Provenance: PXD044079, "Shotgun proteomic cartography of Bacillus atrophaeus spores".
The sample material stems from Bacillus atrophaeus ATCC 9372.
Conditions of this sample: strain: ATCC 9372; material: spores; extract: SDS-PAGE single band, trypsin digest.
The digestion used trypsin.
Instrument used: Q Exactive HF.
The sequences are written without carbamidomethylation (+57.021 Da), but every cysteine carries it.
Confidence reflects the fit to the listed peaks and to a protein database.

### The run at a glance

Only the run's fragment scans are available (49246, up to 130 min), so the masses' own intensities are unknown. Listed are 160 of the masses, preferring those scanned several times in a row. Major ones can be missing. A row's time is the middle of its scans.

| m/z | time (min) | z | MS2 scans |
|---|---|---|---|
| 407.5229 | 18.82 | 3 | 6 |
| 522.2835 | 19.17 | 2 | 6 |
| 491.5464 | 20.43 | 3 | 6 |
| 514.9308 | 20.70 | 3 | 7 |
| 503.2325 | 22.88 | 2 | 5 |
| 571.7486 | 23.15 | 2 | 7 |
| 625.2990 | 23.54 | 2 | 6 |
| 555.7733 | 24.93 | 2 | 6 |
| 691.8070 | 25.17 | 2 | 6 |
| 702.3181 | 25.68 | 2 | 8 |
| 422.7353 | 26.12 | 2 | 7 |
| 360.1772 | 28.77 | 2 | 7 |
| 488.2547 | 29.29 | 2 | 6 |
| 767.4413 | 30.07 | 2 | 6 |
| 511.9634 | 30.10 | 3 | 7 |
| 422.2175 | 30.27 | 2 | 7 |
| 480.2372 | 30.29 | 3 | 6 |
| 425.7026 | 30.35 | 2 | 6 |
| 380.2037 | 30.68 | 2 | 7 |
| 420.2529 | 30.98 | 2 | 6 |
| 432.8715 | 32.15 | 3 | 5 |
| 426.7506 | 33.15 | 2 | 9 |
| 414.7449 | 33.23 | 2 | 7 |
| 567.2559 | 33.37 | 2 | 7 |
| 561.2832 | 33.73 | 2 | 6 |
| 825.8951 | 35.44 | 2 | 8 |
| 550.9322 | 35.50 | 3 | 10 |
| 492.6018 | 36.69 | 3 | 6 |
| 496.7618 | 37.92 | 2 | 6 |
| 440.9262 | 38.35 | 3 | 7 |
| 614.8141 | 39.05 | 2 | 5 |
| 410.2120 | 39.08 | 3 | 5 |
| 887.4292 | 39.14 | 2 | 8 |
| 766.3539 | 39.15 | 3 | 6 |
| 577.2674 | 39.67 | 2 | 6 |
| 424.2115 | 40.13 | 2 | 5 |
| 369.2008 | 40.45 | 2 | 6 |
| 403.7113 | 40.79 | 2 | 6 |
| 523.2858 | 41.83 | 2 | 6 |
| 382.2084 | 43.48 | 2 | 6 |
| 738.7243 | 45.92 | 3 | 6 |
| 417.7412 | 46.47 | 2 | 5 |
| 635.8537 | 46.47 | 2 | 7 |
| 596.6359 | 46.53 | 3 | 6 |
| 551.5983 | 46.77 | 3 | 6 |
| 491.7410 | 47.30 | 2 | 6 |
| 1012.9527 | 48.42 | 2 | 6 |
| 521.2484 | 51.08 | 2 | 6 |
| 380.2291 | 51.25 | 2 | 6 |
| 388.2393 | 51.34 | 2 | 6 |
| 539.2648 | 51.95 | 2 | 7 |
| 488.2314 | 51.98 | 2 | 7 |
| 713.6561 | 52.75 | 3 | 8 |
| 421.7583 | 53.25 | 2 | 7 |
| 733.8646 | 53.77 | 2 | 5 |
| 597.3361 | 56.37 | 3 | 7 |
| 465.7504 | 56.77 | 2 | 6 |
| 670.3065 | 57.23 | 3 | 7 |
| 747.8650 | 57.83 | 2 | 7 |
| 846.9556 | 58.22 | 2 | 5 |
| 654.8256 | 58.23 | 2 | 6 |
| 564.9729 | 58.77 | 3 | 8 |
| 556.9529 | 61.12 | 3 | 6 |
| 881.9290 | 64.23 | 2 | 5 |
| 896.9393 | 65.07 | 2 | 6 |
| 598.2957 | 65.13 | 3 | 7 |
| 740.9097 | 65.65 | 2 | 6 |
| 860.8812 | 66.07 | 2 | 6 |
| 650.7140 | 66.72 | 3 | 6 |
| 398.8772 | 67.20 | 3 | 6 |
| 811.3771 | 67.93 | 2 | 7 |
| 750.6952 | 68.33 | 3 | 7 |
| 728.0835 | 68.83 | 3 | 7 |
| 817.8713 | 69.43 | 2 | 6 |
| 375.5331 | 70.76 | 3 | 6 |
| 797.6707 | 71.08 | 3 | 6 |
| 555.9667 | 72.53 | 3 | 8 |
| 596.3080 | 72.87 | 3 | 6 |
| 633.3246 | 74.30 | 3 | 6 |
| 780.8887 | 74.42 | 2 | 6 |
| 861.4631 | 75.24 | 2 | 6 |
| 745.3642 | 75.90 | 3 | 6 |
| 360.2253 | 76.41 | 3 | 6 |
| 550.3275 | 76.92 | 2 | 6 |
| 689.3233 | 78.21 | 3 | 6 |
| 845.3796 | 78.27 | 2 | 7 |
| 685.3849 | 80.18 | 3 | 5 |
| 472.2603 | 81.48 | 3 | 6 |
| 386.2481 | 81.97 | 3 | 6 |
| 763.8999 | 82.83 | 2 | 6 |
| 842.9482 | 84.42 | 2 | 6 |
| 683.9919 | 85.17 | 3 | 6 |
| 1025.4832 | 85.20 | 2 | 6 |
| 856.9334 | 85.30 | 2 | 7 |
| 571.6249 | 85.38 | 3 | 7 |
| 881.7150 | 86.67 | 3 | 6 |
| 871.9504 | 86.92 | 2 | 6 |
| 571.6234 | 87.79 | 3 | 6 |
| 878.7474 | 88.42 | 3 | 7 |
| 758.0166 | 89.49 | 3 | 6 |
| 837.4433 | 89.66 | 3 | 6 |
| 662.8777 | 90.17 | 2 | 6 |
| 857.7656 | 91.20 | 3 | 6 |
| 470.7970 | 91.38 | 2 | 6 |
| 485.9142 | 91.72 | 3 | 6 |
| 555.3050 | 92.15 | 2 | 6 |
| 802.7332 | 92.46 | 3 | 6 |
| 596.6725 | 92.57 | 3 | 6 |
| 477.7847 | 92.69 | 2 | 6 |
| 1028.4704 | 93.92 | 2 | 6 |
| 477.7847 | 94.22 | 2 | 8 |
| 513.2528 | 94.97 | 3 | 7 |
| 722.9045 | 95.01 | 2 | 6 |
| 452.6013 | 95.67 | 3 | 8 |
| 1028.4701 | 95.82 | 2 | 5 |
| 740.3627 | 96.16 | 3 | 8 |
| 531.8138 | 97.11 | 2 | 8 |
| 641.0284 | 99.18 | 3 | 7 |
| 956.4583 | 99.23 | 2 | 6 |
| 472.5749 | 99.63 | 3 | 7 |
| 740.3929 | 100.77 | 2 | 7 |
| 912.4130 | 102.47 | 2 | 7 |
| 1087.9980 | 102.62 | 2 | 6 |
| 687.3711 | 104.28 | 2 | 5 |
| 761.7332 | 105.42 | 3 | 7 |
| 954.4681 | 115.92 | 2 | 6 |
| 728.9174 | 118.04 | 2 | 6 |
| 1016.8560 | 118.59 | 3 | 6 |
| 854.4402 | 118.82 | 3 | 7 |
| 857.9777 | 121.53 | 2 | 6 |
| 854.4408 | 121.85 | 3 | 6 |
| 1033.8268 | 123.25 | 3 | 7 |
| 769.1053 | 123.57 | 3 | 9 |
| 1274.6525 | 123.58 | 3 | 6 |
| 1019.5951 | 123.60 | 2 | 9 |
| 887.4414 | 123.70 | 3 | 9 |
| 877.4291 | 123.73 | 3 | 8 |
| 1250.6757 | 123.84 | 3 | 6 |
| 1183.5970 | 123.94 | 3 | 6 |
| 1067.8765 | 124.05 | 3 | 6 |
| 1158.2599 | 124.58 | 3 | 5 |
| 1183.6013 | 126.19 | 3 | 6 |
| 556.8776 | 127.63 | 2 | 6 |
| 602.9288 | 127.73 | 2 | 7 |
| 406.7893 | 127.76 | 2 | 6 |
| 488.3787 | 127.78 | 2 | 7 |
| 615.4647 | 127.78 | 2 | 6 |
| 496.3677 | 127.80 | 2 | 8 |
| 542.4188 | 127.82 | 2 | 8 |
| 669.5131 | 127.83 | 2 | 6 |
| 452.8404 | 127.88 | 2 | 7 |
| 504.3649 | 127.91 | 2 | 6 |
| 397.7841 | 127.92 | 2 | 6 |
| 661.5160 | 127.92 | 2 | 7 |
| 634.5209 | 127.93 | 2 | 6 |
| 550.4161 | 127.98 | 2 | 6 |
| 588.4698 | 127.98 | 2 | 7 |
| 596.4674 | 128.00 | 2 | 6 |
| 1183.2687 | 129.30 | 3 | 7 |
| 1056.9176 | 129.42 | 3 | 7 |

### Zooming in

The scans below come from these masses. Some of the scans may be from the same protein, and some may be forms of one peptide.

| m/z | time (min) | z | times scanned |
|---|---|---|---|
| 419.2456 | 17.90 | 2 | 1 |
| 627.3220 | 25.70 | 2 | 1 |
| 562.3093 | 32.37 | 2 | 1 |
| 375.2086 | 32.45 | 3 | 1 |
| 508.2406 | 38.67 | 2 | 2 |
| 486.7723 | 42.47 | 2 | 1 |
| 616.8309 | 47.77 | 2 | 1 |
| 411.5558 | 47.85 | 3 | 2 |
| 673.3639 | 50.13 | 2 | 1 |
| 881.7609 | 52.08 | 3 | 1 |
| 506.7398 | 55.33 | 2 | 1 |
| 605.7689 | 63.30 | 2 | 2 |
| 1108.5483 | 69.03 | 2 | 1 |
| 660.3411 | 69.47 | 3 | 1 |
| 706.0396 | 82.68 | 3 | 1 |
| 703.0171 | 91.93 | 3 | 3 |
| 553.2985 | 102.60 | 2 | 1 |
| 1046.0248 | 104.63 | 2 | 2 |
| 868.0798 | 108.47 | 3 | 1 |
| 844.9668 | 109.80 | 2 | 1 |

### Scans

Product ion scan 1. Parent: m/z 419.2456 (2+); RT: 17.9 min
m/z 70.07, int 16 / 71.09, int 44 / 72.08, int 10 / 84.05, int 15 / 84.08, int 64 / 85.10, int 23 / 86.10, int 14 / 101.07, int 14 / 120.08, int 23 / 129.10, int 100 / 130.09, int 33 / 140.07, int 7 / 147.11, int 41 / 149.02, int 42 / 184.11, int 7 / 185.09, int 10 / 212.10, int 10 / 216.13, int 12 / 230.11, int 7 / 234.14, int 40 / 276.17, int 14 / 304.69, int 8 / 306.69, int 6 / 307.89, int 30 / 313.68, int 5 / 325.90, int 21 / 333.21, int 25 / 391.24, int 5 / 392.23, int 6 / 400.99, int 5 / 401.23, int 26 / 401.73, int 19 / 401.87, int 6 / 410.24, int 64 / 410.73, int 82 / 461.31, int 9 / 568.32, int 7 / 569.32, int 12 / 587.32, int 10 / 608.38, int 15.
Sequence: QTFKVSK
Match confidence: 99%
Source protein: Translation initiation factor IF-2 (infB, A0ABM5LWF1)
Matched peaks:
m/z 70.07, int 16 = ? / 71.09, int 44 = ? / 72.08, int 10 = imm(V) / 84.05, int 15 = imm(Q-NH3) / 84.08, int 64 = imm(K-NH3) / 85.10, int 23 = ? / 86.10, int 14 = ? / 101.07, int 14 = a1 / 120.08, int 23 = imm(F) / 129.10, int 100 = y1-H2O / 130.09, int 33 = y1-NH3 / 140.07, int 7 = ? / 147.11, int 41 = y1 / 149.02, int 42 = ? / 184.11, int 7 = ? / 185.09, int 10 = ? / 212.10, int 10 = b2-H2O / 216.13, int 12 = y2-H2O / 230.11, int 7 = b2 / 234.14, int 40 = y2 / 276.17, int 14 = internal FK / 304.69, int 8 = y5^2+ / 306.69, int 6 = ? / 307.89, int 30 = ? / 313.68, int 5 = ? / 325.90, int 21 = ? / 333.21, int 25 = y3 / 391.24, int 5 = ? / 392.23, int 6 = ? / 400.99, int 5 = ? / 401.23, int 26 = ? / 401.73, int 19 = ? / 401.87, int 6 = ? / 410.24, int 64 = precursor-H2O^2+ / 410.73, int 82 = precursor-NH3^2+ / 461.31, int 9 = y4 / 568.32, int 7 = ? / 569.32, int 12 = ? / 587.32, int 10 = b5-NH3 / 608.38, int 15 = y5.

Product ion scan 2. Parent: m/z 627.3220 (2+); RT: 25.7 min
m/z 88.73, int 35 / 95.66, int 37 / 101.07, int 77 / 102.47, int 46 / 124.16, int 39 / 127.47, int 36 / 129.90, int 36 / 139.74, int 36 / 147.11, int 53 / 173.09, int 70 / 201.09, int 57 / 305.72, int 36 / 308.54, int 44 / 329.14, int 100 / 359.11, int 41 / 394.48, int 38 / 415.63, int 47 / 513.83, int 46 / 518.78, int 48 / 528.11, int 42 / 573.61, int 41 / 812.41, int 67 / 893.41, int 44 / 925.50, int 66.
Sequence: AEQLSAKDTYK
Match confidence: 90%
Source protein: Flavin reductase like domain-containing protein (BATR1942_15930, A0ABM5M1U6)
Matched peaks:
m/z 88.73, int 35 = ? / 95.66, int 37 = ? / 101.07, int 77 = imm(Q) / 102.47, int 46 = ? / 124.16, int 39 = ? / 127.47, int 36 = ? / 129.90, int 36 = ? / 139.74, int 36 = ? / 147.11, int 53 = y1 / 173.09, int 70 = a2 / 201.09, int 57 = b2 / 305.72, int 36 = ? / 308.54, int 44 = ? / 329.14, int 100 = b3 / 359.11, int 41 = ? / 394.48, int 38 = ? / 415.63, int 47 = ? / 513.83, int 46 = ? / 518.78, int 48 = ? / 528.11, int 42 = ? / 573.61, int 41 = ? / 812.41, int 67 = y7 / 893.41, int 44 = ? / 925.50, int 66 = y8.

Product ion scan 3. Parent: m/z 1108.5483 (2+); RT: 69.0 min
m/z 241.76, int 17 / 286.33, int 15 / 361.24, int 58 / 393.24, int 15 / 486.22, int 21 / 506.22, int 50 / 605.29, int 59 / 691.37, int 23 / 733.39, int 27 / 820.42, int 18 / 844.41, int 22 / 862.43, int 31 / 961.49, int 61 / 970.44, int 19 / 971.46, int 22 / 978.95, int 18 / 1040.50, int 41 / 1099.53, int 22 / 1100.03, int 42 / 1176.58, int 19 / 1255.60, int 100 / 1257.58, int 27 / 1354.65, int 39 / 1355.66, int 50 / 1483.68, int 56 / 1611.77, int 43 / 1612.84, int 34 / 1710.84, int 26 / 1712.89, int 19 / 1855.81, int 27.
Sequence: FKDDVKEVSQGYECGITIK
Match confidence: 99%
Source protein: Translation initiation factor IF-2 (infB, A0ABM5LWF1)
Matched peaks:
m/z 241.76, int 17 = ? / 286.33, int 15 = ? / 361.24, int 58 = y3 / 393.24, int 15 = ? / 486.22, int 21 = ? / 506.22, int 50 = b4 / 605.29, int 59 = b5 / 691.37, int 23 = y6 / 733.39, int 27 = b6 / 820.42, int 18 = y7 / 844.41, int 22 = b7-H2O / 862.43, int 31 = b7 / 961.49, int 61 = b8 / 970.44, int 19 = b17-NH3^2+ / 971.46, int 22 = ? / 978.95, int 18 = b17^2+ / 1040.50, int 41 = y9 / 1099.53, int 22 = precursor-H2O^2+ / 1100.03, int 42 = precursor-NH3^2+ / 1176.58, int 19 = b10 / 1255.60, int 100 = y11 / 1257.58, int 27 = ? / 1354.65, int 39 = y12 / 1355.66, int 50 = y12 13C / 1483.68, int 56 = y13 / 1611.77, int 43 = y14 / 1612.84, int 34 = ? / 1710.84, int 26 = y15 / 1712.89, int 19 = ? / 1855.81, int 27 = b16.

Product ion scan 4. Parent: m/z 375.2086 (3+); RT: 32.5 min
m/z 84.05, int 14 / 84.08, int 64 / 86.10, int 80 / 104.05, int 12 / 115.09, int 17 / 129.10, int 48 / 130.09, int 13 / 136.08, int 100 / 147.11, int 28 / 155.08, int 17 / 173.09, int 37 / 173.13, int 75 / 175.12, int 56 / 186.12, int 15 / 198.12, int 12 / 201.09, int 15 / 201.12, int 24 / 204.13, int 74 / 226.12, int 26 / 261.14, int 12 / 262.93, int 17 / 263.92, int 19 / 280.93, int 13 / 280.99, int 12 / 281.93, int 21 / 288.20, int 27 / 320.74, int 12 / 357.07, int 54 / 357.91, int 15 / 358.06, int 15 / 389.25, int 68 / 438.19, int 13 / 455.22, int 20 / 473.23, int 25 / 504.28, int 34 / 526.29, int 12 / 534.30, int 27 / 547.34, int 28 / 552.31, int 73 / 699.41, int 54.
Sequence: KNETVYTIR
Match confidence: 99%
Source protein: Zinc metalloprotease (BATR1942_06080, A0ABN3Z993)
Matched peaks:
m/z 84.05, int 14 = imm(E-H2O) / 84.08, int 64 = imm(K-NH3) / 86.10, int 80 = imm(L/I) / 104.05, int 12 = ? / 115.09, int 17 = ? / 129.10, int 48 = ? / 130.09, int 13 = ? / 136.08, int 100 = imm(Y) / 147.11, int 28 = ? / 155.08, int 17 = ? / 173.09, int 37 = ? / 173.13, int 75 = ? / 175.12, int 56 = y1 / 186.12, int 15 = y3-H2O^2+ / 198.12, int 12 = ? / 201.09, int 15 = ? / 201.12, int 24 = ? / 204.13, int 74 = ? / 226.12, int 26 = b2-NH3 / 261.14, int 12 = ? / 262.93, int 17 = ? / 263.92, int 19 = ? / 280.93, int 13 = ? / 280.99, int 12 = ? / 281.93, int 21 = ? / 288.20, int 27 = y2 / 320.74, int 12 = ? / 357.07, int 54 = ? / 357.91, int 15 = ? / 358.06, int 15 = ? / 389.25, int 68 = y3 / 438.19, int 13 = ? / 455.22, int 20 = b4-H2O / 473.23, int 25 = b4 / 504.28, int 34 = ? / 526.29, int 12 = ? / 534.30, int 27 = y4-H2O / 547.34, int 28 = ? / 552.31, int 73 = y4 / 699.41, int 54 = ?.

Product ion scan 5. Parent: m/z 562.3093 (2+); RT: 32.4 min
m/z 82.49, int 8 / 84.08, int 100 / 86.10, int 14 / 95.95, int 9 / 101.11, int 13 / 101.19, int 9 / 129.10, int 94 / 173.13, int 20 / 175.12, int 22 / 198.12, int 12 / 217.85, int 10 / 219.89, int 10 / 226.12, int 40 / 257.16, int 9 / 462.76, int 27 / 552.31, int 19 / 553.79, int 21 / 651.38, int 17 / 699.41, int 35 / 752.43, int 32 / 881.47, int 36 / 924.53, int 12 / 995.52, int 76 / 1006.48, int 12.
Sequence: KNETVYTIR
Match confidence: 99%
Source protein: Zinc metalloprotease (BATR1942_06080, A0ABN3Z993)
Matched peaks:
m/z 82.49, int 8 = ? / 84.08, int 100 = imm(K-NH3) / 86.10, int 14 = imm(L/I) / 95.95, int 9 = ? / 101.11, int 13 = a1 / 101.19, int 9 = ? / 129.10, int 94 = ? / 173.13, int 20 = ? / 175.12, int 22 = y1 / 198.12, int 12 = ? / 217.85, int 10 = ? / 219.89, int 10 = ? / 226.12, int 40 = b2-NH3 / 257.16, int 9 = ? / 462.76, int 27 = ? / 552.31, int 19 = y4 / 553.79, int 21 = precursor-NH3^2+ / 651.38, int 17 = y5 / 699.41, int 35 = ? / 752.43, int 32 = y6 / 881.47, int 36 = y7 / 924.53, int 12 = ? / 995.52, int 76 = y8 / 1006.48, int 12 = ?.

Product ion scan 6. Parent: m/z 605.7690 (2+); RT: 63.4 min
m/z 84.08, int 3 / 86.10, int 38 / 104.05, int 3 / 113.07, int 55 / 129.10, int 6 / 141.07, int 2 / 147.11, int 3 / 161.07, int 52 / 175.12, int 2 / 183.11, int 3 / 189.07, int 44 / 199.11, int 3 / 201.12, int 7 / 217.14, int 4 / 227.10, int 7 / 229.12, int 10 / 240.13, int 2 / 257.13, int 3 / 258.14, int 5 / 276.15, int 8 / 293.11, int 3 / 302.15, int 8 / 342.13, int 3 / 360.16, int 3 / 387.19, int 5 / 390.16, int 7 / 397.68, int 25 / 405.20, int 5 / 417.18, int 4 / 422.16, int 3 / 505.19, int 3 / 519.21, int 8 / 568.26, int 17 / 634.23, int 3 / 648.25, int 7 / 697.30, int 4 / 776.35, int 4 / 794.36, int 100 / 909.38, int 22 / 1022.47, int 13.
Sequence: GMLDPEYEEK
Match confidence: 99%
Source protein: Translation initiation factor IF-2 (infB, A0ABM5LWF1)
Matched peaks:
m/z 84.08, int 3 = imm(K-NH3) / 86.10, int 38 = imm(L/I) / 104.05, int 3 = imm(M) / 113.07, int 55 = ? / 129.10, int 6 = y1-H2O / 141.07, int 2 = ? / 147.11, int 3 = y1 / 161.07, int 52 = a2 / 175.12, int 2 = ? / 183.11, int 3 = ? / 189.07, int 44 = b2 / 199.11, int 3 = internal PE-CO / 201.12, int 7 = internal LD-CO / 217.14, int 4 = ? / 227.10, int 7 = internal PE / 229.12, int 10 = internal LD / 240.13, int 2 = ? / 257.13, int 3 = ? / 258.14, int 5 = y2-H2O / 276.15, int 8 = y2 / 293.11, int 3 = internal EY / 302.15, int 8 = b3 / 342.13, int 3 = internal DPE / 360.16, int 3 = internal MLD / 387.19, int 5 = y3-H2O / 390.16, int 7 = internal PEY / 397.68, int 25 = y6^2+ / 405.20, int 5 = y3 / 417.18, int 4 = b4 / 422.16, int 3 = internal EYE / 505.19, int 3 = internal DPEY / 519.21, int 8 = internal PEYE / 568.26, int 17 = y4 / 634.23, int 3 = ? / 648.25, int 7 = internal PEYEE / 697.30, int 4 = y5 / 776.35, int 4 = y6-H2O / 794.36, int 100 = y6 / 909.38, int 22 = y7 / 1022.47, int 13 = y8.

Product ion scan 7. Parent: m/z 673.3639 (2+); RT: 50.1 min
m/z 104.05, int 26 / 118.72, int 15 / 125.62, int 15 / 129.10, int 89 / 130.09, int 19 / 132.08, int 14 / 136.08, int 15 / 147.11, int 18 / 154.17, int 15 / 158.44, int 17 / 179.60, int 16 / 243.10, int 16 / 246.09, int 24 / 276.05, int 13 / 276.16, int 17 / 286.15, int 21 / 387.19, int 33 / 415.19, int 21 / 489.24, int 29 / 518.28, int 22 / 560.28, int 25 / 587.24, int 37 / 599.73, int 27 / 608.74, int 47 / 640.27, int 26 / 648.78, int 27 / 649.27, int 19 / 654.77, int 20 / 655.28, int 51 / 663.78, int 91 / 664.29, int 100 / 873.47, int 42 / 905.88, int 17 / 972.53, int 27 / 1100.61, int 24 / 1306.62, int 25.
Sequence: MNKVNQLLEEK
Match confidence: 99%
Source protein: Permease IIC component (BATR1942_17245, A0ABM5M2N8)
Matched peaks:
m/z 104.05, int 26 = imm(M) / 118.72, int 15 = ? / 125.62, int 15 = ? / 129.10, int 89 = y1-H2O / 130.09, int 19 = y1-NH3 / 132.08, int 14 = ? / 136.08, int 15 = ? / 147.11, int 18 = y1 / 154.17, int 15 = ? / 158.44, int 17 = ? / 179.60, int 16 = ? / 243.10, int 16 = ? / 246.09, int 24 = b2 / 276.05, int 13 = ? / 276.16, int 17 = y2 / 286.15, int 21 = ? / 387.19, int 33 = y3-H2O / 415.19, int 21 = ? / 489.24, int 29 = ? / 518.28, int 22 = y4 / 560.28, int 25 = ? / 587.24, int 37 = ? / 599.73, int 27 = ? / 608.74, int 47 = ? / 640.27, int 26 = ? / 648.78, int 27 = ? / 649.27, int 19 = ? / 654.77, int 20 = ? / 655.28, int 51 = ? / 663.78, int 91 = ? / 664.29, int 100 = ? / 873.47, int 42 = y7 / 905.88, int 17 = ? / 972.53, int 27 = y8 / 1100.61, int 24 = y9 / 1306.62, int 25 = ?.

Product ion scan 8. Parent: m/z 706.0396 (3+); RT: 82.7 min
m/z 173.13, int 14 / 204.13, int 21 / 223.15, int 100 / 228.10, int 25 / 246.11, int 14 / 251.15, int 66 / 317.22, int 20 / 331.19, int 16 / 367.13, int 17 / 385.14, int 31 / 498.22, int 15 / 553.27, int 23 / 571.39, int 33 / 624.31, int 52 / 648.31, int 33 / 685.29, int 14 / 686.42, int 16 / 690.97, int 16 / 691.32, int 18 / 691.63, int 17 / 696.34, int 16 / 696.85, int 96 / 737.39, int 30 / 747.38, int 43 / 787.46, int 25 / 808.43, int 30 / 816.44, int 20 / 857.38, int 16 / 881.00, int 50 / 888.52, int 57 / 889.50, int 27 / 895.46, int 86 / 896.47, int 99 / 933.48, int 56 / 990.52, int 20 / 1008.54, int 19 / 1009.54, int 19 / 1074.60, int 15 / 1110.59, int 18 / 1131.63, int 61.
Sequence: HITFENDKGSVTTDLLIGR
Match confidence: 90%
Source protein: Flavin reductase like domain-containing protein (BATR1942_15930, A0ABM5M1U6)
Matched peaks:
m/z 173.13, int 14 = ? / 204.13, int 21 = ? / 223.15, int 100 = a2 / 228.10, int 25 = ? / 246.11, int 14 = ? / 251.15, int 66 = b2 / 317.22, int 20 = ? / 331.19, int 16 = ? / 367.13, int 17 = ? / 385.14, int 31 = ? / 498.22, int 15 = ? / 553.27, int 23 = ? / 571.39, int 33 = y5 / 624.31, int 52 = ? / 648.31, int 33 = ? / 685.29, int 14 = ? / 686.42, int 16 = y6 / 690.97, int 16 = ? / 691.32, int 18 = ? / 691.63, int 17 = ? / 696.34, int 16 = ? / 696.85, int 96 = ? / 737.39, int 30 = ? / 747.38, int 43 = ? / 787.46, int 25 = y7 / 808.43, int 30 = ? / 816.44, int 20 = ? / 857.38, int 16 = b7 / 881.00, int 50 = ? / 888.52, int 57 = y8 / 889.50, int 27 = ? / 895.46, int 86 = ? / 896.47, int 99 = ? / 933.48, int 56 = y17^2+ / 990.52, int 20 = ? / 1008.54, int 19 = ? / 1009.54, int 19 = ? / 1074.60, int 15 = y10 / 1110.59, int 18 = ? / 1131.63, int 61 = y11.
Apparently also in the isolation window: QGDTLSAIASQYR, 2+, precursor 705.35. Ions: y4 553.27, y5 624.31, y6 737.39, y7 808.43, y8 895.46, y9 1008.54

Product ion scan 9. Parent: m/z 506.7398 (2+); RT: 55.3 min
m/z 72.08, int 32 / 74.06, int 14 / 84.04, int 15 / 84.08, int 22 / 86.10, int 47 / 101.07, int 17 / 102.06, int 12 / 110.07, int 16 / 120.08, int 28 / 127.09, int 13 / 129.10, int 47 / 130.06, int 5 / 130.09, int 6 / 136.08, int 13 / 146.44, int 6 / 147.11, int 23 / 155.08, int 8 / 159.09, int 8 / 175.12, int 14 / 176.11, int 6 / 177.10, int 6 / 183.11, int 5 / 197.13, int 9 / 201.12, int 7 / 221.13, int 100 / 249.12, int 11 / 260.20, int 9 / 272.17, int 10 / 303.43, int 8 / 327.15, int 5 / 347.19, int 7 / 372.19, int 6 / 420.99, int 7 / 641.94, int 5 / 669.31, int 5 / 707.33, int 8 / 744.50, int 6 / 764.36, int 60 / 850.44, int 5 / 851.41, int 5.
Sequence: TFGSSWAEK
Match confidence: 99%
Source protein: Permease IIC component (BATR1942_17245, A0ABM5M2N8)
Matched peaks:
m/z 72.08, int 32 = ? / 74.06, int 14 = a1 / 84.04, int 15 = imm(E-H2O) / 84.08, int 22 = imm(K-NH3) / 86.10, int 47 = ? / 101.07, int 17 = ? / 102.06, int 12 = imm(E) / 110.07, int 16 = ? / 120.08, int 28 = imm(F) / 127.09, int 13 = ? / 129.10, int 47 = y1-H2O / 130.06, int 5 = ? / 130.09, int 6 = y1-NH3 / 136.08, int 13 = ? / 146.44, int 6 = ? / 147.11, int 23 = y1 / 155.08, int 8 = ? / 159.09, int 8 = imm(W) / 175.12, int 14 = ? / 176.11, int 6 = ? / 177.10, int 6 = ? / 183.11, int 5 = ? / 197.13, int 9 = ? / 201.12, int 7 = ? / 221.13, int 100 = a2 / 249.12, int 11 = b2 / 260.20, int 9 = ? / 272.17, int 10 = ? / 303.43, int 8 = ? / 327.15, int 5 = ? / 347.19, int 7 = y3 / 372.19, int 6 = ? / 420.99, int 7 = ? / 641.94, int 5 = ? / 669.31, int 5 = ? / 707.33, int 8 = y6 / 744.50, int 6 = ? / 764.36, int 60 = y7 / 850.44, int 5 = ? / 851.41, int 5 = ?.

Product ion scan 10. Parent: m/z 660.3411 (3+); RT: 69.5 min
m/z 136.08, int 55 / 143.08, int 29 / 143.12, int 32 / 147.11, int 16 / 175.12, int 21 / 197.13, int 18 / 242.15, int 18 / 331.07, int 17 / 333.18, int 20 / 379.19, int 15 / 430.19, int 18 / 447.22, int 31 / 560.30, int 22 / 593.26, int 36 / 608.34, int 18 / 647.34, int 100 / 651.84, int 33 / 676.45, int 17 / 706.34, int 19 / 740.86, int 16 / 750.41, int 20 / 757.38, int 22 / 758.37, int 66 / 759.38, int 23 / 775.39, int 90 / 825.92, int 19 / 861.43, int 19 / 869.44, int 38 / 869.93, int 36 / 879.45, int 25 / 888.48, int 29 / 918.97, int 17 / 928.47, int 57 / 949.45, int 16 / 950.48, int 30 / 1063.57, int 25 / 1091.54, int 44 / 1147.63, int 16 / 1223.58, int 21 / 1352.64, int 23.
Sequence: AAVSGLKEGDYIQSINGEK
Match confidence: 99%
Source protein: Zinc metalloprotease (BATR1942_06080, A0ABN3Z993)
Matched peaks:
m/z 136.08, int 55 = imm(Y) / 143.08, int 29 = b2 / 143.12, int 32 = ? / 147.11, int 16 = y1 / 175.12, int 21 = ? / 197.13, int 18 = ? / 242.15, int 18 = b3 / 331.07, int 17 = ? / 333.18, int 20 = y3 / 379.19, int 15 = y7-H2O^2+ / 430.19, int 18 = y4-NH3 / 447.22, int 31 = y4 / 560.30, int 22 = y5 / 593.26, int 36 = ? / 608.34, int 18 = ? / 647.34, int 100 = y6 / 651.84, int 33 = ? / 676.45, int 17 = ? / 706.34, int 19 = ? / 740.86, int 16 = y13^2+ / 750.41, int 20 = ? / 757.38, int 22 = y7-H2O / 758.37, int 66 = y7-NH3 / 759.38, int 23 = ? / 775.39, int 90 = y7 / 825.92, int 19 = y15^2+ / 861.43, int 19 = ? / 869.44, int 38 = y16^2+ / 869.93, int 36 = ? / 879.45, int 25 = ? / 888.48, int 29 = y8 / 918.97, int 17 = y17^2+ / 928.47, int 57 = b10 / 949.45, int 16 = ? / 950.48, int 30 = ? / 1063.57, int 25 = ? / 1091.54, int 44 = b11 / 1147.63, int 16 = ? / 1223.58, int 21 = y11 / 1352.64, int 23 = y12.

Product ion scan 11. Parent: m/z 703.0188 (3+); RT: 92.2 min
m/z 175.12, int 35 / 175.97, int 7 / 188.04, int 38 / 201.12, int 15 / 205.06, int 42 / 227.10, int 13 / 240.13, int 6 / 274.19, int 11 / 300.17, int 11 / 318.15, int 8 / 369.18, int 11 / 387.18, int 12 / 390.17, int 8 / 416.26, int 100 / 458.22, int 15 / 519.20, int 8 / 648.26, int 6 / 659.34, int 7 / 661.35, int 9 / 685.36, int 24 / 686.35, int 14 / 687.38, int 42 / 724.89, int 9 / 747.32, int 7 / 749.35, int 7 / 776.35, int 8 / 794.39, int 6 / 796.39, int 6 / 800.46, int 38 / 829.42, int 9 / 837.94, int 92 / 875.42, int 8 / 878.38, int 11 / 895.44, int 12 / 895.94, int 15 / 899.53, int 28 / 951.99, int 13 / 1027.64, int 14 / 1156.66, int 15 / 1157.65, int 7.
Sequence: GM[Oxidation]LDPEYEEKVIGQVEVR
Match confidence: 99%
Source protein: Translation initiation factor IF-2 (infB, A0ABM5LWF1)
Matched peaks:
m/z 175.12, int 35 = y1 / 175.97, int 7 = ? / 188.04, int 38 = ? / 201.12, int 15 = ? / 205.06, int 42 = b2 / 227.10, int 13 = internal PE / 240.13, int 6 = ? / 274.19, int 11 = y2 / 300.17, int 11 = ? / 318.15, int 8 = b3 / 369.18, int 11 = b4-CH4SO / 387.18, int 12 = internal EEK / 390.17, int 8 = ? / 416.26, int 100 = ? / 458.22, int 15 = ? / 519.20, int 8 = ? / 648.26, int 6 = ? / 659.34, int 7 = ? / 661.35, int 9 = ? / 685.36, int 24 = ? / 686.35, int 14 = ? / 687.38, int 42 = y6 / 724.89, int 9 = y12^2+ / 747.32, int 7 = ? / 749.35, int 7 = ? / 776.35, int 8 = ? / 794.39, int 6 = ? / 796.39, int 6 = ? / 800.46, int 38 = y7 / 829.42, int 9 = y14-NH3^2+ / 837.94, int 92 = y14^2+ / 875.42, int 8 = ? / 878.38, int 11 = ? / 895.44, int 12 = y15^2+ / 895.94, int 15 = y15^2+ 13C / 899.53, int 28 = y8 / 951.99, int 13 = y16^2+ / 1027.64, int 14 = ? / 1156.66, int 15 = y10 / 1157.65, int 7 = ?.

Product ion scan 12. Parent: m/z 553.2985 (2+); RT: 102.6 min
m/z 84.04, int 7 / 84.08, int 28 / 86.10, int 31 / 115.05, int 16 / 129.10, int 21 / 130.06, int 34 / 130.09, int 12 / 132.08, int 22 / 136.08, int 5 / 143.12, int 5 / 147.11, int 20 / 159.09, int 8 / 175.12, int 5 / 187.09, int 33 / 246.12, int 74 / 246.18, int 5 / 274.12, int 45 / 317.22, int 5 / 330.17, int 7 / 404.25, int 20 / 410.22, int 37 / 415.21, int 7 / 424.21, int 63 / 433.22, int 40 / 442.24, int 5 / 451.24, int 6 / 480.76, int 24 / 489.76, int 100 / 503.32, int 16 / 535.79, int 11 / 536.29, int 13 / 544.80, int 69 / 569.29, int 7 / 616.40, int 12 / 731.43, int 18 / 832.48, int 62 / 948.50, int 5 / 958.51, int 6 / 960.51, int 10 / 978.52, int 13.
Sequence: SWTDIVSAVK
Match confidence: 99%
Source protein: Zinc metalloprotease (BATR1942_06080, A0ABN3Z993)
Matched peaks:
m/z 84.04, int 7 = ? / 84.08, int 28 = imm(K-NH3) / 86.10, int 31 = imm(L/I) / 115.05, int 16 = ? / 129.10, int 21 = y1-H2O / 130.06, int 34 = ? / 130.09, int 12 = y1-NH3 / 132.08, int 22 = ? / 136.08, int 5 = ? / 143.12, int 5 = ? / 147.11, int 20 = y1 / 159.09, int 8 = imm(W) / 175.12, int 5 = ? / 187.09, int 33 = ? / 246.12, int 74 = a2 / 246.18, int 5 = y2 / 274.12, int 45 = b2 / 317.22, int 5 = y3 / 330.17, int 7 = internal TDI / 404.25, int 20 = y4 / 410.22, int 37 = ? / 415.21, int 7 = ? / 424.21, int 63 = ? / 433.22, int 40 = ? / 442.24, int 5 = ? / 451.24, int 6 = ? / 480.76, int 24 = ? / 489.76, int 100 = ? / 503.32, int 16 = y5 / 535.79, int 11 = ? / 536.29, int 13 = ? / 544.80, int 69 = ? / 569.29, int 7 = ? / 616.40, int 12 = y6 / 731.43, int 18 = y7 / 832.48, int 62 = y8 / 948.50, int 5 = ? / 958.51, int 6 = ? / 960.51, int 10 = ? / 978.52, int 13 = ?.

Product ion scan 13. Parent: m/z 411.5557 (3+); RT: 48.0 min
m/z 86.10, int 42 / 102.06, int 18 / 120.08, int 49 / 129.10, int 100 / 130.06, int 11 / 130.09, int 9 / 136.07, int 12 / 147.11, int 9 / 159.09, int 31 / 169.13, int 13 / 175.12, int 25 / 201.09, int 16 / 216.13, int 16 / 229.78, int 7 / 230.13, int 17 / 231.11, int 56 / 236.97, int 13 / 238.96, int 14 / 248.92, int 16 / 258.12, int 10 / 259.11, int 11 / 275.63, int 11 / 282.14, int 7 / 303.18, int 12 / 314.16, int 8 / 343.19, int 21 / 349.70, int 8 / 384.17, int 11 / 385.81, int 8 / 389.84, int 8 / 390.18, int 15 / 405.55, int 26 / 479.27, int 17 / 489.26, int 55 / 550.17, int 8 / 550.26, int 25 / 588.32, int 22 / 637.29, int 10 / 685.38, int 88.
Sequence: QFGSKPVWQR
Match confidence: 99%
Source protein: Zinc metalloprotease (BATR1942_06080, A0ABN3Z993)
Matched peaks:
m/z 86.10, int 42 = ? / 102.06, int 18 = ? / 120.08, int 49 = imm(F) / 129.10, int 100 = ? / 130.06, int 11 = ? / 130.09, int 9 = ? / 136.07, int 12 = ? / 147.11, int 9 = ? / 159.09, int 31 = imm(W) / 169.13, int 13 = ? / 175.12, int 25 = y1 / 201.09, int 16 = ? / 216.13, int 16 = internal SK / 229.78, int 7 = ? / 230.13, int 17 = ? / 231.11, int 56 = ? / 236.97, int 13 = ? / 238.96, int 14 = ? / 248.92, int 16 = ? / 258.12, int 10 = b2-H2O / 259.11, int 11 = b2-NH3 / 275.63, int 11 = ? / 282.14, int 7 = ? / 303.18, int 12 = y2 / 314.16, int 8 = b6-H2O^2+ / 343.19, int 21 = y5^2+ / 349.70, int 8 = ? / 384.17, int 11 = ? / 385.81, int 8 = ? / 389.84, int 8 = ? / 390.18, int 15 = ? / 405.55, int 26 = precursor-H2O^3+ / 479.27, int 17 = y8^2+ / 489.26, int 55 = y3 / 550.17, int 8 = ? / 550.26, int 25 = ? / 588.32, int 22 = y4 / 637.29, int 10 = ? / 685.38, int 88 = y5.

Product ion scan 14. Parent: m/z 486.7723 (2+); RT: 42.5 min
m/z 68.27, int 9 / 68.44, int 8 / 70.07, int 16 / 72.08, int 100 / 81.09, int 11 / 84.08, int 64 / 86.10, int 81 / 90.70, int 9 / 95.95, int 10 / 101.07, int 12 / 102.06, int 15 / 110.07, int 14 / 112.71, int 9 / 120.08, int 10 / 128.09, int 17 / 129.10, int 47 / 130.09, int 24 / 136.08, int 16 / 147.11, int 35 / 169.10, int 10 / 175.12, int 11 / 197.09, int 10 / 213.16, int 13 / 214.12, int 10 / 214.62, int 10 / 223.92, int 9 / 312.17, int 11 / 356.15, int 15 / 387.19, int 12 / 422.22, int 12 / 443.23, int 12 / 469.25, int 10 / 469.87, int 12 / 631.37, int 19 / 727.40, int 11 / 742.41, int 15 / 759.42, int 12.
Sequence: VNQLLEEK
Match confidence: 90%
Source protein: Permease IIC component (BATR1942_17245, A0ABM5M2N8)
Matched peaks:
m/z 68.27, int 9 = ? / 68.44, int 8 = ? / 70.07, int 16 = ? / 72.08, int 100 = imm(V) / 81.09, int 11 = ? / 84.08, int 64 = imm(K-NH3) / 86.10, int 81 = imm(L/I) / 90.70, int 9 = ? / 95.95, int 10 = ? / 101.07, int 12 = imm(Q) / 102.06, int 15 = imm(E) / 110.07, int 14 = ? / 112.71, int 9 = ? / 120.08, int 10 = ? / 128.09, int 17 = ? / 129.10, int 47 = y1-H2O / 130.09, int 24 = y1-NH3 / 136.08, int 16 = ? / 147.11, int 35 = y1 / 169.10, int 10 = ? / 175.12, int 11 = ? / 197.09, int 10 = b2-NH3 / 213.16, int 13 = ? / 214.12, int 10 = b2 / 214.62, int 10 = ? / 223.92, int 9 = ? / 312.17, int 11 = ? / 356.15, int 15 = ? / 387.19, int 12 = y3-H2O / 422.22, int 12 = ? / 443.23, int 12 = ? / 469.25, int 10 = ? / 469.87, int 12 = ? / 631.37, int 19 = y5 / 727.40, int 11 = ? / 742.41, int 15 = y6-NH3 / 759.42, int 12 = y6.

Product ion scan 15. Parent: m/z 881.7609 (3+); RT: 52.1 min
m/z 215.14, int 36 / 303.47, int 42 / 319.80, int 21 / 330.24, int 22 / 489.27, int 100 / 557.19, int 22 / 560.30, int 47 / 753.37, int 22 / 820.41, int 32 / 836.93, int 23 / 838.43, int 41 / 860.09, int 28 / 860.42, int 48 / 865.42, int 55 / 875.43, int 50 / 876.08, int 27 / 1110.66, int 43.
Sequence: no peptide assigned

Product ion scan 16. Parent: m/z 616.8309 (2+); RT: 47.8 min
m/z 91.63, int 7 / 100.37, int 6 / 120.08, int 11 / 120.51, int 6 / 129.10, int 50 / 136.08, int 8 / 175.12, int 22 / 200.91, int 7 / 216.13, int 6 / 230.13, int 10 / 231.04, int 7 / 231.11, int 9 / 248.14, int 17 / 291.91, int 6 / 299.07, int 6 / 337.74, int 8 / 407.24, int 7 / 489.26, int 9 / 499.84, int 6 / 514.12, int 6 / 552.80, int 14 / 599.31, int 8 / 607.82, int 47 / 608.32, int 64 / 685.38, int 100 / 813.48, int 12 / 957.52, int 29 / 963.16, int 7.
Same neutral mass as scan 13, in a different charge state and at about the same time. Shared peaks include that scan's y1, y3 and y5.
Sequence: QFGSKPVWQR
Match confidence: 99%
Source protein: Zinc metalloprotease (BATR1942_06080, A0ABN3Z993)
Matched peaks:
m/z 91.63, int 7 = ? / 100.37, int 6 = ? / 120.08, int 11 = imm(F) / 120.51, int 6 = ? / 129.10, int 50 = ? / 136.08, int 8 = ? / 175.12, int 22 = y1 / 200.91, int 7 = ? / 216.13, int 6 = internal SK / 230.13, int 10 = ? / 231.04, int 7 = ? / 231.11, int 9 = ? / 248.14, int 17 = a2 / 291.91, int 6 = ? / 299.07, int 6 = ? / 337.74, int 8 = ? / 407.24, int 7 = y6^2+ / 489.26, int 9 = y3 / 499.84, int 6 = ? / 514.12, int 6 = ? / 552.80, int 14 = y9^2+ / 599.31, int 8 = ? / 607.82, int 47 = precursor-H2O^2+ / 608.32, int 64 = precursor-NH3^2+ / 685.38, int 100 = y5 / 813.48, int 12 = y6 / 957.52, int 29 = y8 / 963.16, int 7 = ?.

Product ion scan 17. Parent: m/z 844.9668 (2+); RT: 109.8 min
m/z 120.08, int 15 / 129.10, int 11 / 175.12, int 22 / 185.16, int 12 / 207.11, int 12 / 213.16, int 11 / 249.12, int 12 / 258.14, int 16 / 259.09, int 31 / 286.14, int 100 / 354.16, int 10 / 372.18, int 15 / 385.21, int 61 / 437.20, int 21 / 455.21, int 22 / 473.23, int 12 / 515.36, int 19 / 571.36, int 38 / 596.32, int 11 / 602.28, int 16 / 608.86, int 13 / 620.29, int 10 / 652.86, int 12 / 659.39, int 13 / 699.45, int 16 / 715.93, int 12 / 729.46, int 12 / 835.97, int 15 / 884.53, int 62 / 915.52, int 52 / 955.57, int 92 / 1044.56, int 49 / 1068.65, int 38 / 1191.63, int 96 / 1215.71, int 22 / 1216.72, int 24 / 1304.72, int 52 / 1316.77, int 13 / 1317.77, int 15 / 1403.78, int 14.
Sequence: DGIVIFEGEVDVLKR
Match confidence: 99%
Source protein: Translation initiation factor IF-2 (infB, A0ABM5LWF1)
Matched peaks:
m/z 120.08, int 15 = imm(F) / 129.10, int 11 = ? / 175.12, int 22 = y1 / 185.16, int 12 = internal IV-CO / 207.11, int 12 = ? / 213.16, int 11 = internal IV / 249.12, int 12 = ? / 258.14, int 16 = a3 / 259.09, int 31 = ? / 286.14, int 100 = b3 / 354.16, int 10 = ? / 372.18, int 15 = ? / 385.21, int 61 = b4 / 437.20, int 21 = ? / 455.21, int 22 = ? / 473.23, int 12 = ? / 515.36, int 19 = y4 / 571.36, int 38 = ? / 596.32, int 11 = y10^2+ / 602.28, int 16 = ? / 608.86, int 13 = ? / 620.29, int 10 = ? / 652.86, int 12 = y11^2+ / 659.39, int 13 = ? / 699.45, int 16 = ? / 715.93, int 12 = ? / 729.46, int 12 = y6 / 835.97, int 15 = ? / 884.53, int 62 = ? / 915.52, int 52 = y8 / 955.57, int 92 = ? / 1044.56, int 49 = y9 / 1068.65, int 38 = ? / 1191.63, int 96 = y10 / 1215.71, int 22 = ? / 1216.72, int 24 = ? / 1304.72, int 52 = y11 / 1316.77, int 13 = ? / 1317.77, int 15 = ? / 1403.78, int 14 = y12.

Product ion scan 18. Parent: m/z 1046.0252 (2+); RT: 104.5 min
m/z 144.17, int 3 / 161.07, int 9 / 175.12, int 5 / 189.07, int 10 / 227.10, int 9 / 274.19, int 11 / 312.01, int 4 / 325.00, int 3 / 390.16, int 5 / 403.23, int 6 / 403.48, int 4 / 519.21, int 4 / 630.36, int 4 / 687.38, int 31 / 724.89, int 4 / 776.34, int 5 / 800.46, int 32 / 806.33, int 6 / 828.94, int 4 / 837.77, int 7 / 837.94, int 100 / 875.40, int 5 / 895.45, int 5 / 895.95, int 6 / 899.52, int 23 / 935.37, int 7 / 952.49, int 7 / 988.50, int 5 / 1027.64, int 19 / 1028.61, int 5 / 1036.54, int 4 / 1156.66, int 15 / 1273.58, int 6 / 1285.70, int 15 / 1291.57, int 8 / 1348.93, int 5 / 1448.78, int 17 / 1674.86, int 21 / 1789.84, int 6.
Against scan 11, the neutral mass is about 16.00 Da lighter. Shared peaks include scan 11's y2, y6, y7, y8, y10, y12^2+, y14^2+ and y15^2+. Shifted by that mass: that scan's b2 to 189.07.
Sequence: GMLDPEYEEKVIGQVEVR
Match confidence: 99%
Source protein: Translation initiation factor IF-2 (infB, A0ABM5LWF1)
Matched peaks:
m/z 144.17, int 3 = ? / 161.07, int 9 = a2 / 175.12, int 5 = y1 / 189.07, int 10 = b2 / 227.10, int 9 = internal PE / 274.19, int 11 = y2 / 312.01, int 4 = ? / 325.00, int 3 = ? / 390.16, int 5 = internal PEY / 403.23, int 6 = y3 / 403.48, int 4 = ? / 519.21, int 4 = internal PEYE / 630.36, int 4 = y5 / 687.38, int 31 = y6 / 724.89, int 4 = y12^2+ / 776.34, int 5 = internal PEYEEK / 800.46, int 32 = y7 / 806.33, int 6 = b7 / 828.94, int 4 = y14-H2O^2+ / 837.77, int 7 = ? / 837.94, int 100 = y14^2+ / 875.40, int 5 = ? / 895.45, int 5 = y15^2+ / 895.95, int 6 = y15^2+ 13C / 899.52, int 23 = y8 / 935.37, int 7 = b8 / 952.49, int 7 = ? / 988.50, int 5 = ? / 1027.64, int 19 = y9 / 1028.61, int 5 = ? / 1036.54, int 4 = ? / 1156.66, int 15 = y10 / 1273.58, int 6 = b11-H2O / 1285.70, int 15 = y11 / 1291.57, int 8 = b11 / 1348.93, int 5 = ? / 1448.78, int 17 = y12 / 1674.86, int 21 = y14 / 1789.84, int 6 = ?.

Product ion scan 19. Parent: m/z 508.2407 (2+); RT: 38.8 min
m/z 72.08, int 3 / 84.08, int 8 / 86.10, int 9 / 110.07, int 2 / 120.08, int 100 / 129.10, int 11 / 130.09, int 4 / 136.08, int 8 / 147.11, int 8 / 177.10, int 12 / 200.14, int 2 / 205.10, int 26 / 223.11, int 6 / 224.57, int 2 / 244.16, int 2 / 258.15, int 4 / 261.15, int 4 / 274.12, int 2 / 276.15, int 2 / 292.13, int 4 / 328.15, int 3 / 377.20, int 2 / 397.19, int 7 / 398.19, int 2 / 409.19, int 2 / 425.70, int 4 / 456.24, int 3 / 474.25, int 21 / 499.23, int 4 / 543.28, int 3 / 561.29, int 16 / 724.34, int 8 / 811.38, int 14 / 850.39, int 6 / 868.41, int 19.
Sequence: FGSYSPTEK
Match confidence: 99%
Source protein: Zinc metalloprotease (BATR1942_06080, A0ABN3Z993)
Matched peaks:
m/z 72.08, int 3 = ? / 84.08, int 8 = imm(K-NH3) / 86.10, int 9 = ? / 110.07, int 2 = ? / 120.08, int 100 = imm(F) / 129.10, int 11 = y1-H2O / 130.09, int 4 = y1-NH3 / 136.08, int 8 = imm(Y) / 147.11, int 8 = y1 / 177.10, int 12 = a2 / 200.14, int 2 = ? / 205.10, int 26 = b2 / 223.11, int 6 = ? / 224.57, int 2 = ? / 244.16, int 2 = ? / 258.15, int 4 = y2-H2O / 261.15, int 4 = ? / 274.12, int 2 = b3-H2O / 276.15, int 2 = y2 / 292.13, int 4 = b3 / 328.15, int 3 = internal PTE / 377.20, int 2 = y3 / 397.19, int 7 = y7-H2O^2+ / 398.19, int 2 = ? / 409.19, int 2 = ? / 425.70, int 4 = y8-H2O^2+ / 456.24, int 3 = y4-H2O / 474.25, int 21 = y4 / 499.23, int 4 = precursor-H2O^2+ / 543.28, int 3 = y5-H2O / 561.29, int 16 = y5 / 724.34, int 8 = y6 / 811.38, int 14 = y7 / 850.39, int 6 = y8-H2O / 868.41, int 19 = y8.

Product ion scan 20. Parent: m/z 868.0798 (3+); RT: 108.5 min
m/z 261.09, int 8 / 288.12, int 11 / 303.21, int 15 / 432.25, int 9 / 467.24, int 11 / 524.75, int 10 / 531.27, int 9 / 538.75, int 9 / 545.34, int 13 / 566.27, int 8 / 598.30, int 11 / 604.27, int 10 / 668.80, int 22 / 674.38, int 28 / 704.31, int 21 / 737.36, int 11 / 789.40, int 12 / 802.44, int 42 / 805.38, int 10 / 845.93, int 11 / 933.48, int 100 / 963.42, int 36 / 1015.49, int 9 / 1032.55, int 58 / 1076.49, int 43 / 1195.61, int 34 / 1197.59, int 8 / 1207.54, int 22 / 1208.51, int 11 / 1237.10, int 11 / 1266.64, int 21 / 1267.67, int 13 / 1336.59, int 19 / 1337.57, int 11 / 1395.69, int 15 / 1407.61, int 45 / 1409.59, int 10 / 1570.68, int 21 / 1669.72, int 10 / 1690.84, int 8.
Sequence: YNDIREGDIMEAYVMQEIERK
Match confidence: 99%
Source protein: Translation initiation factor IF-2 (infB, A0ABM5LWF1)
Matched peaks:
m/z 261.09, int 8 = b2-NH3 / 288.12, int 11 = ? / 303.21, int 15 = y2 / 432.25, int 9 = y3 / 467.24, int 11 = y7^2+ / 524.75, int 10 = ? / 531.27, int 9 = ? / 538.75, int 9 = b9^2+ / 545.34, int 13 = y4 / 566.27, int 8 = ? / 598.30, int 11 = y9^2+ / 604.27, int 10 = b10^2+ / 668.80, int 22 = b11^2+ / 674.38, int 28 = y5 / 704.31, int 21 = b12^2+ / 737.36, int 11 = y18^3+ / 789.40, int 12 = ? / 802.44, int 42 = y6 / 805.38, int 10 = ? / 845.93, int 11 = ? / 933.48, int 100 = y7 / 963.42, int 36 = b8 / 1015.49, int 9 = ? / 1032.55, int 58 = y8 / 1076.49, int 43 = b9 / 1195.61, int 34 = y9 / 1197.59, int 8 = ? / 1207.54, int 22 = b10 / 1208.51, int 11 = ? / 1237.10, int 11 = ? / 1266.64, int 21 = y10 / 1267.67, int 13 = ? / 1336.59, int 19 = b11 / 1337.57, int 11 = ? / 1395.69, int 15 = y11 / 1407.61, int 45 = b12 / 1409.59, int 10 = ? / 1570.68, int 21 = b13 / 1669.72, int 10 = b14 / 1690.84, int 8 = ?.

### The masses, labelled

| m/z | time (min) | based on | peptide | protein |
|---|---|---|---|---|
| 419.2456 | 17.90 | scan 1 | QTFKVSK | infB |
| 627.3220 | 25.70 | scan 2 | AEQLSAKDTYK | Flavin reductase like domain-containing protein (A0ABM5M1U6) |
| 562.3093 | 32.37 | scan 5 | KNETVYTIR | Zinc metalloprotease (A0ABN3Z993) |
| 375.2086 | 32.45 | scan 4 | KNETVYTIR | Zinc metalloprotease (A0ABN3Z993) |
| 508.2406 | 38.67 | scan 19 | FGSYSPTEK | Zinc metalloprotease (A0ABN3Z993) |
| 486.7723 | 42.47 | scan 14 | VNQLLEEK | Permease IIC component (A0ABM5M2N8) |
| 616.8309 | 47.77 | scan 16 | QFGSKPVWQR | Zinc metalloprotease (A0ABN3Z993) |
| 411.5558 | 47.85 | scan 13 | QFGSKPVWQR | Zinc metalloprotease (A0ABN3Z993) |
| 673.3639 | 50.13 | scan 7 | MNKVNQLLEEK | Permease IIC component (A0ABM5M2N8) |
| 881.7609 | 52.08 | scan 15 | unknown | - |
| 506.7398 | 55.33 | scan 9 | TFGSSWAEK | Permease IIC component (A0ABM5M2N8) |
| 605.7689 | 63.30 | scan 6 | GMLDPEYEEK | infB |
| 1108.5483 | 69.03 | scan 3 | FKDDVKEVSQGYECGITIK | infB |
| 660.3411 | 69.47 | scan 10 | AAVSGLKEGDYIQSINGEK | Zinc metalloprotease (A0ABN3Z993) |
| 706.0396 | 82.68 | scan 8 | HITFENDKGSVTTDLLIGR | Flavin reductase like domain-containing protein (A0ABM5M1U6) |
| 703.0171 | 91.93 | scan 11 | GM[Oxidation]LDPEYEEKVIGQVEVR | infB |
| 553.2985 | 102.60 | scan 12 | SWTDIVSAVK | Zinc metalloprotease (A0ABN3Z993) |
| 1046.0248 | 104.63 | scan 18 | GMLDPEYEEKVIGQVEVR | infB |
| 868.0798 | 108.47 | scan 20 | YNDIREGDIMEAYVMQEIERK | infB |
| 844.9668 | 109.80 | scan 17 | DGIVIFEGEVDVLKR | infB |

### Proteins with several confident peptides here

- Scans 1, 3, 6, 11, 17, 18 and 20: 6 peptides of Translation initiation factor IF-2 (infB, A0ABM5LWF1). These scans cover residues 616-640, 665-698 and 700-720 of its 720 residues.
- Scans 2 and 8: 2 peptides of Flavin reductase like domain-containing protein (BATR1942_15930, A0ABM5M1U6). These scans cover residues 6-16 and 141-159 of its 206 residues.
- Scans 4, 5, 10, 12, 13, 16 and 19: 5 peptides of Zinc metalloprotease (BATR1942_06080, A0ABN3Z993). These scans cover residues 49-57, 160-169, 213-231, 234-243 and 281-289 of its 420 residues.
- Scans 7, 9 and 14: 3 peptides of Permease IIC component (BATR1942_17245, A0ABM5M2N8). These scans cover residues 1-11 and 63-71 of its 452 residues.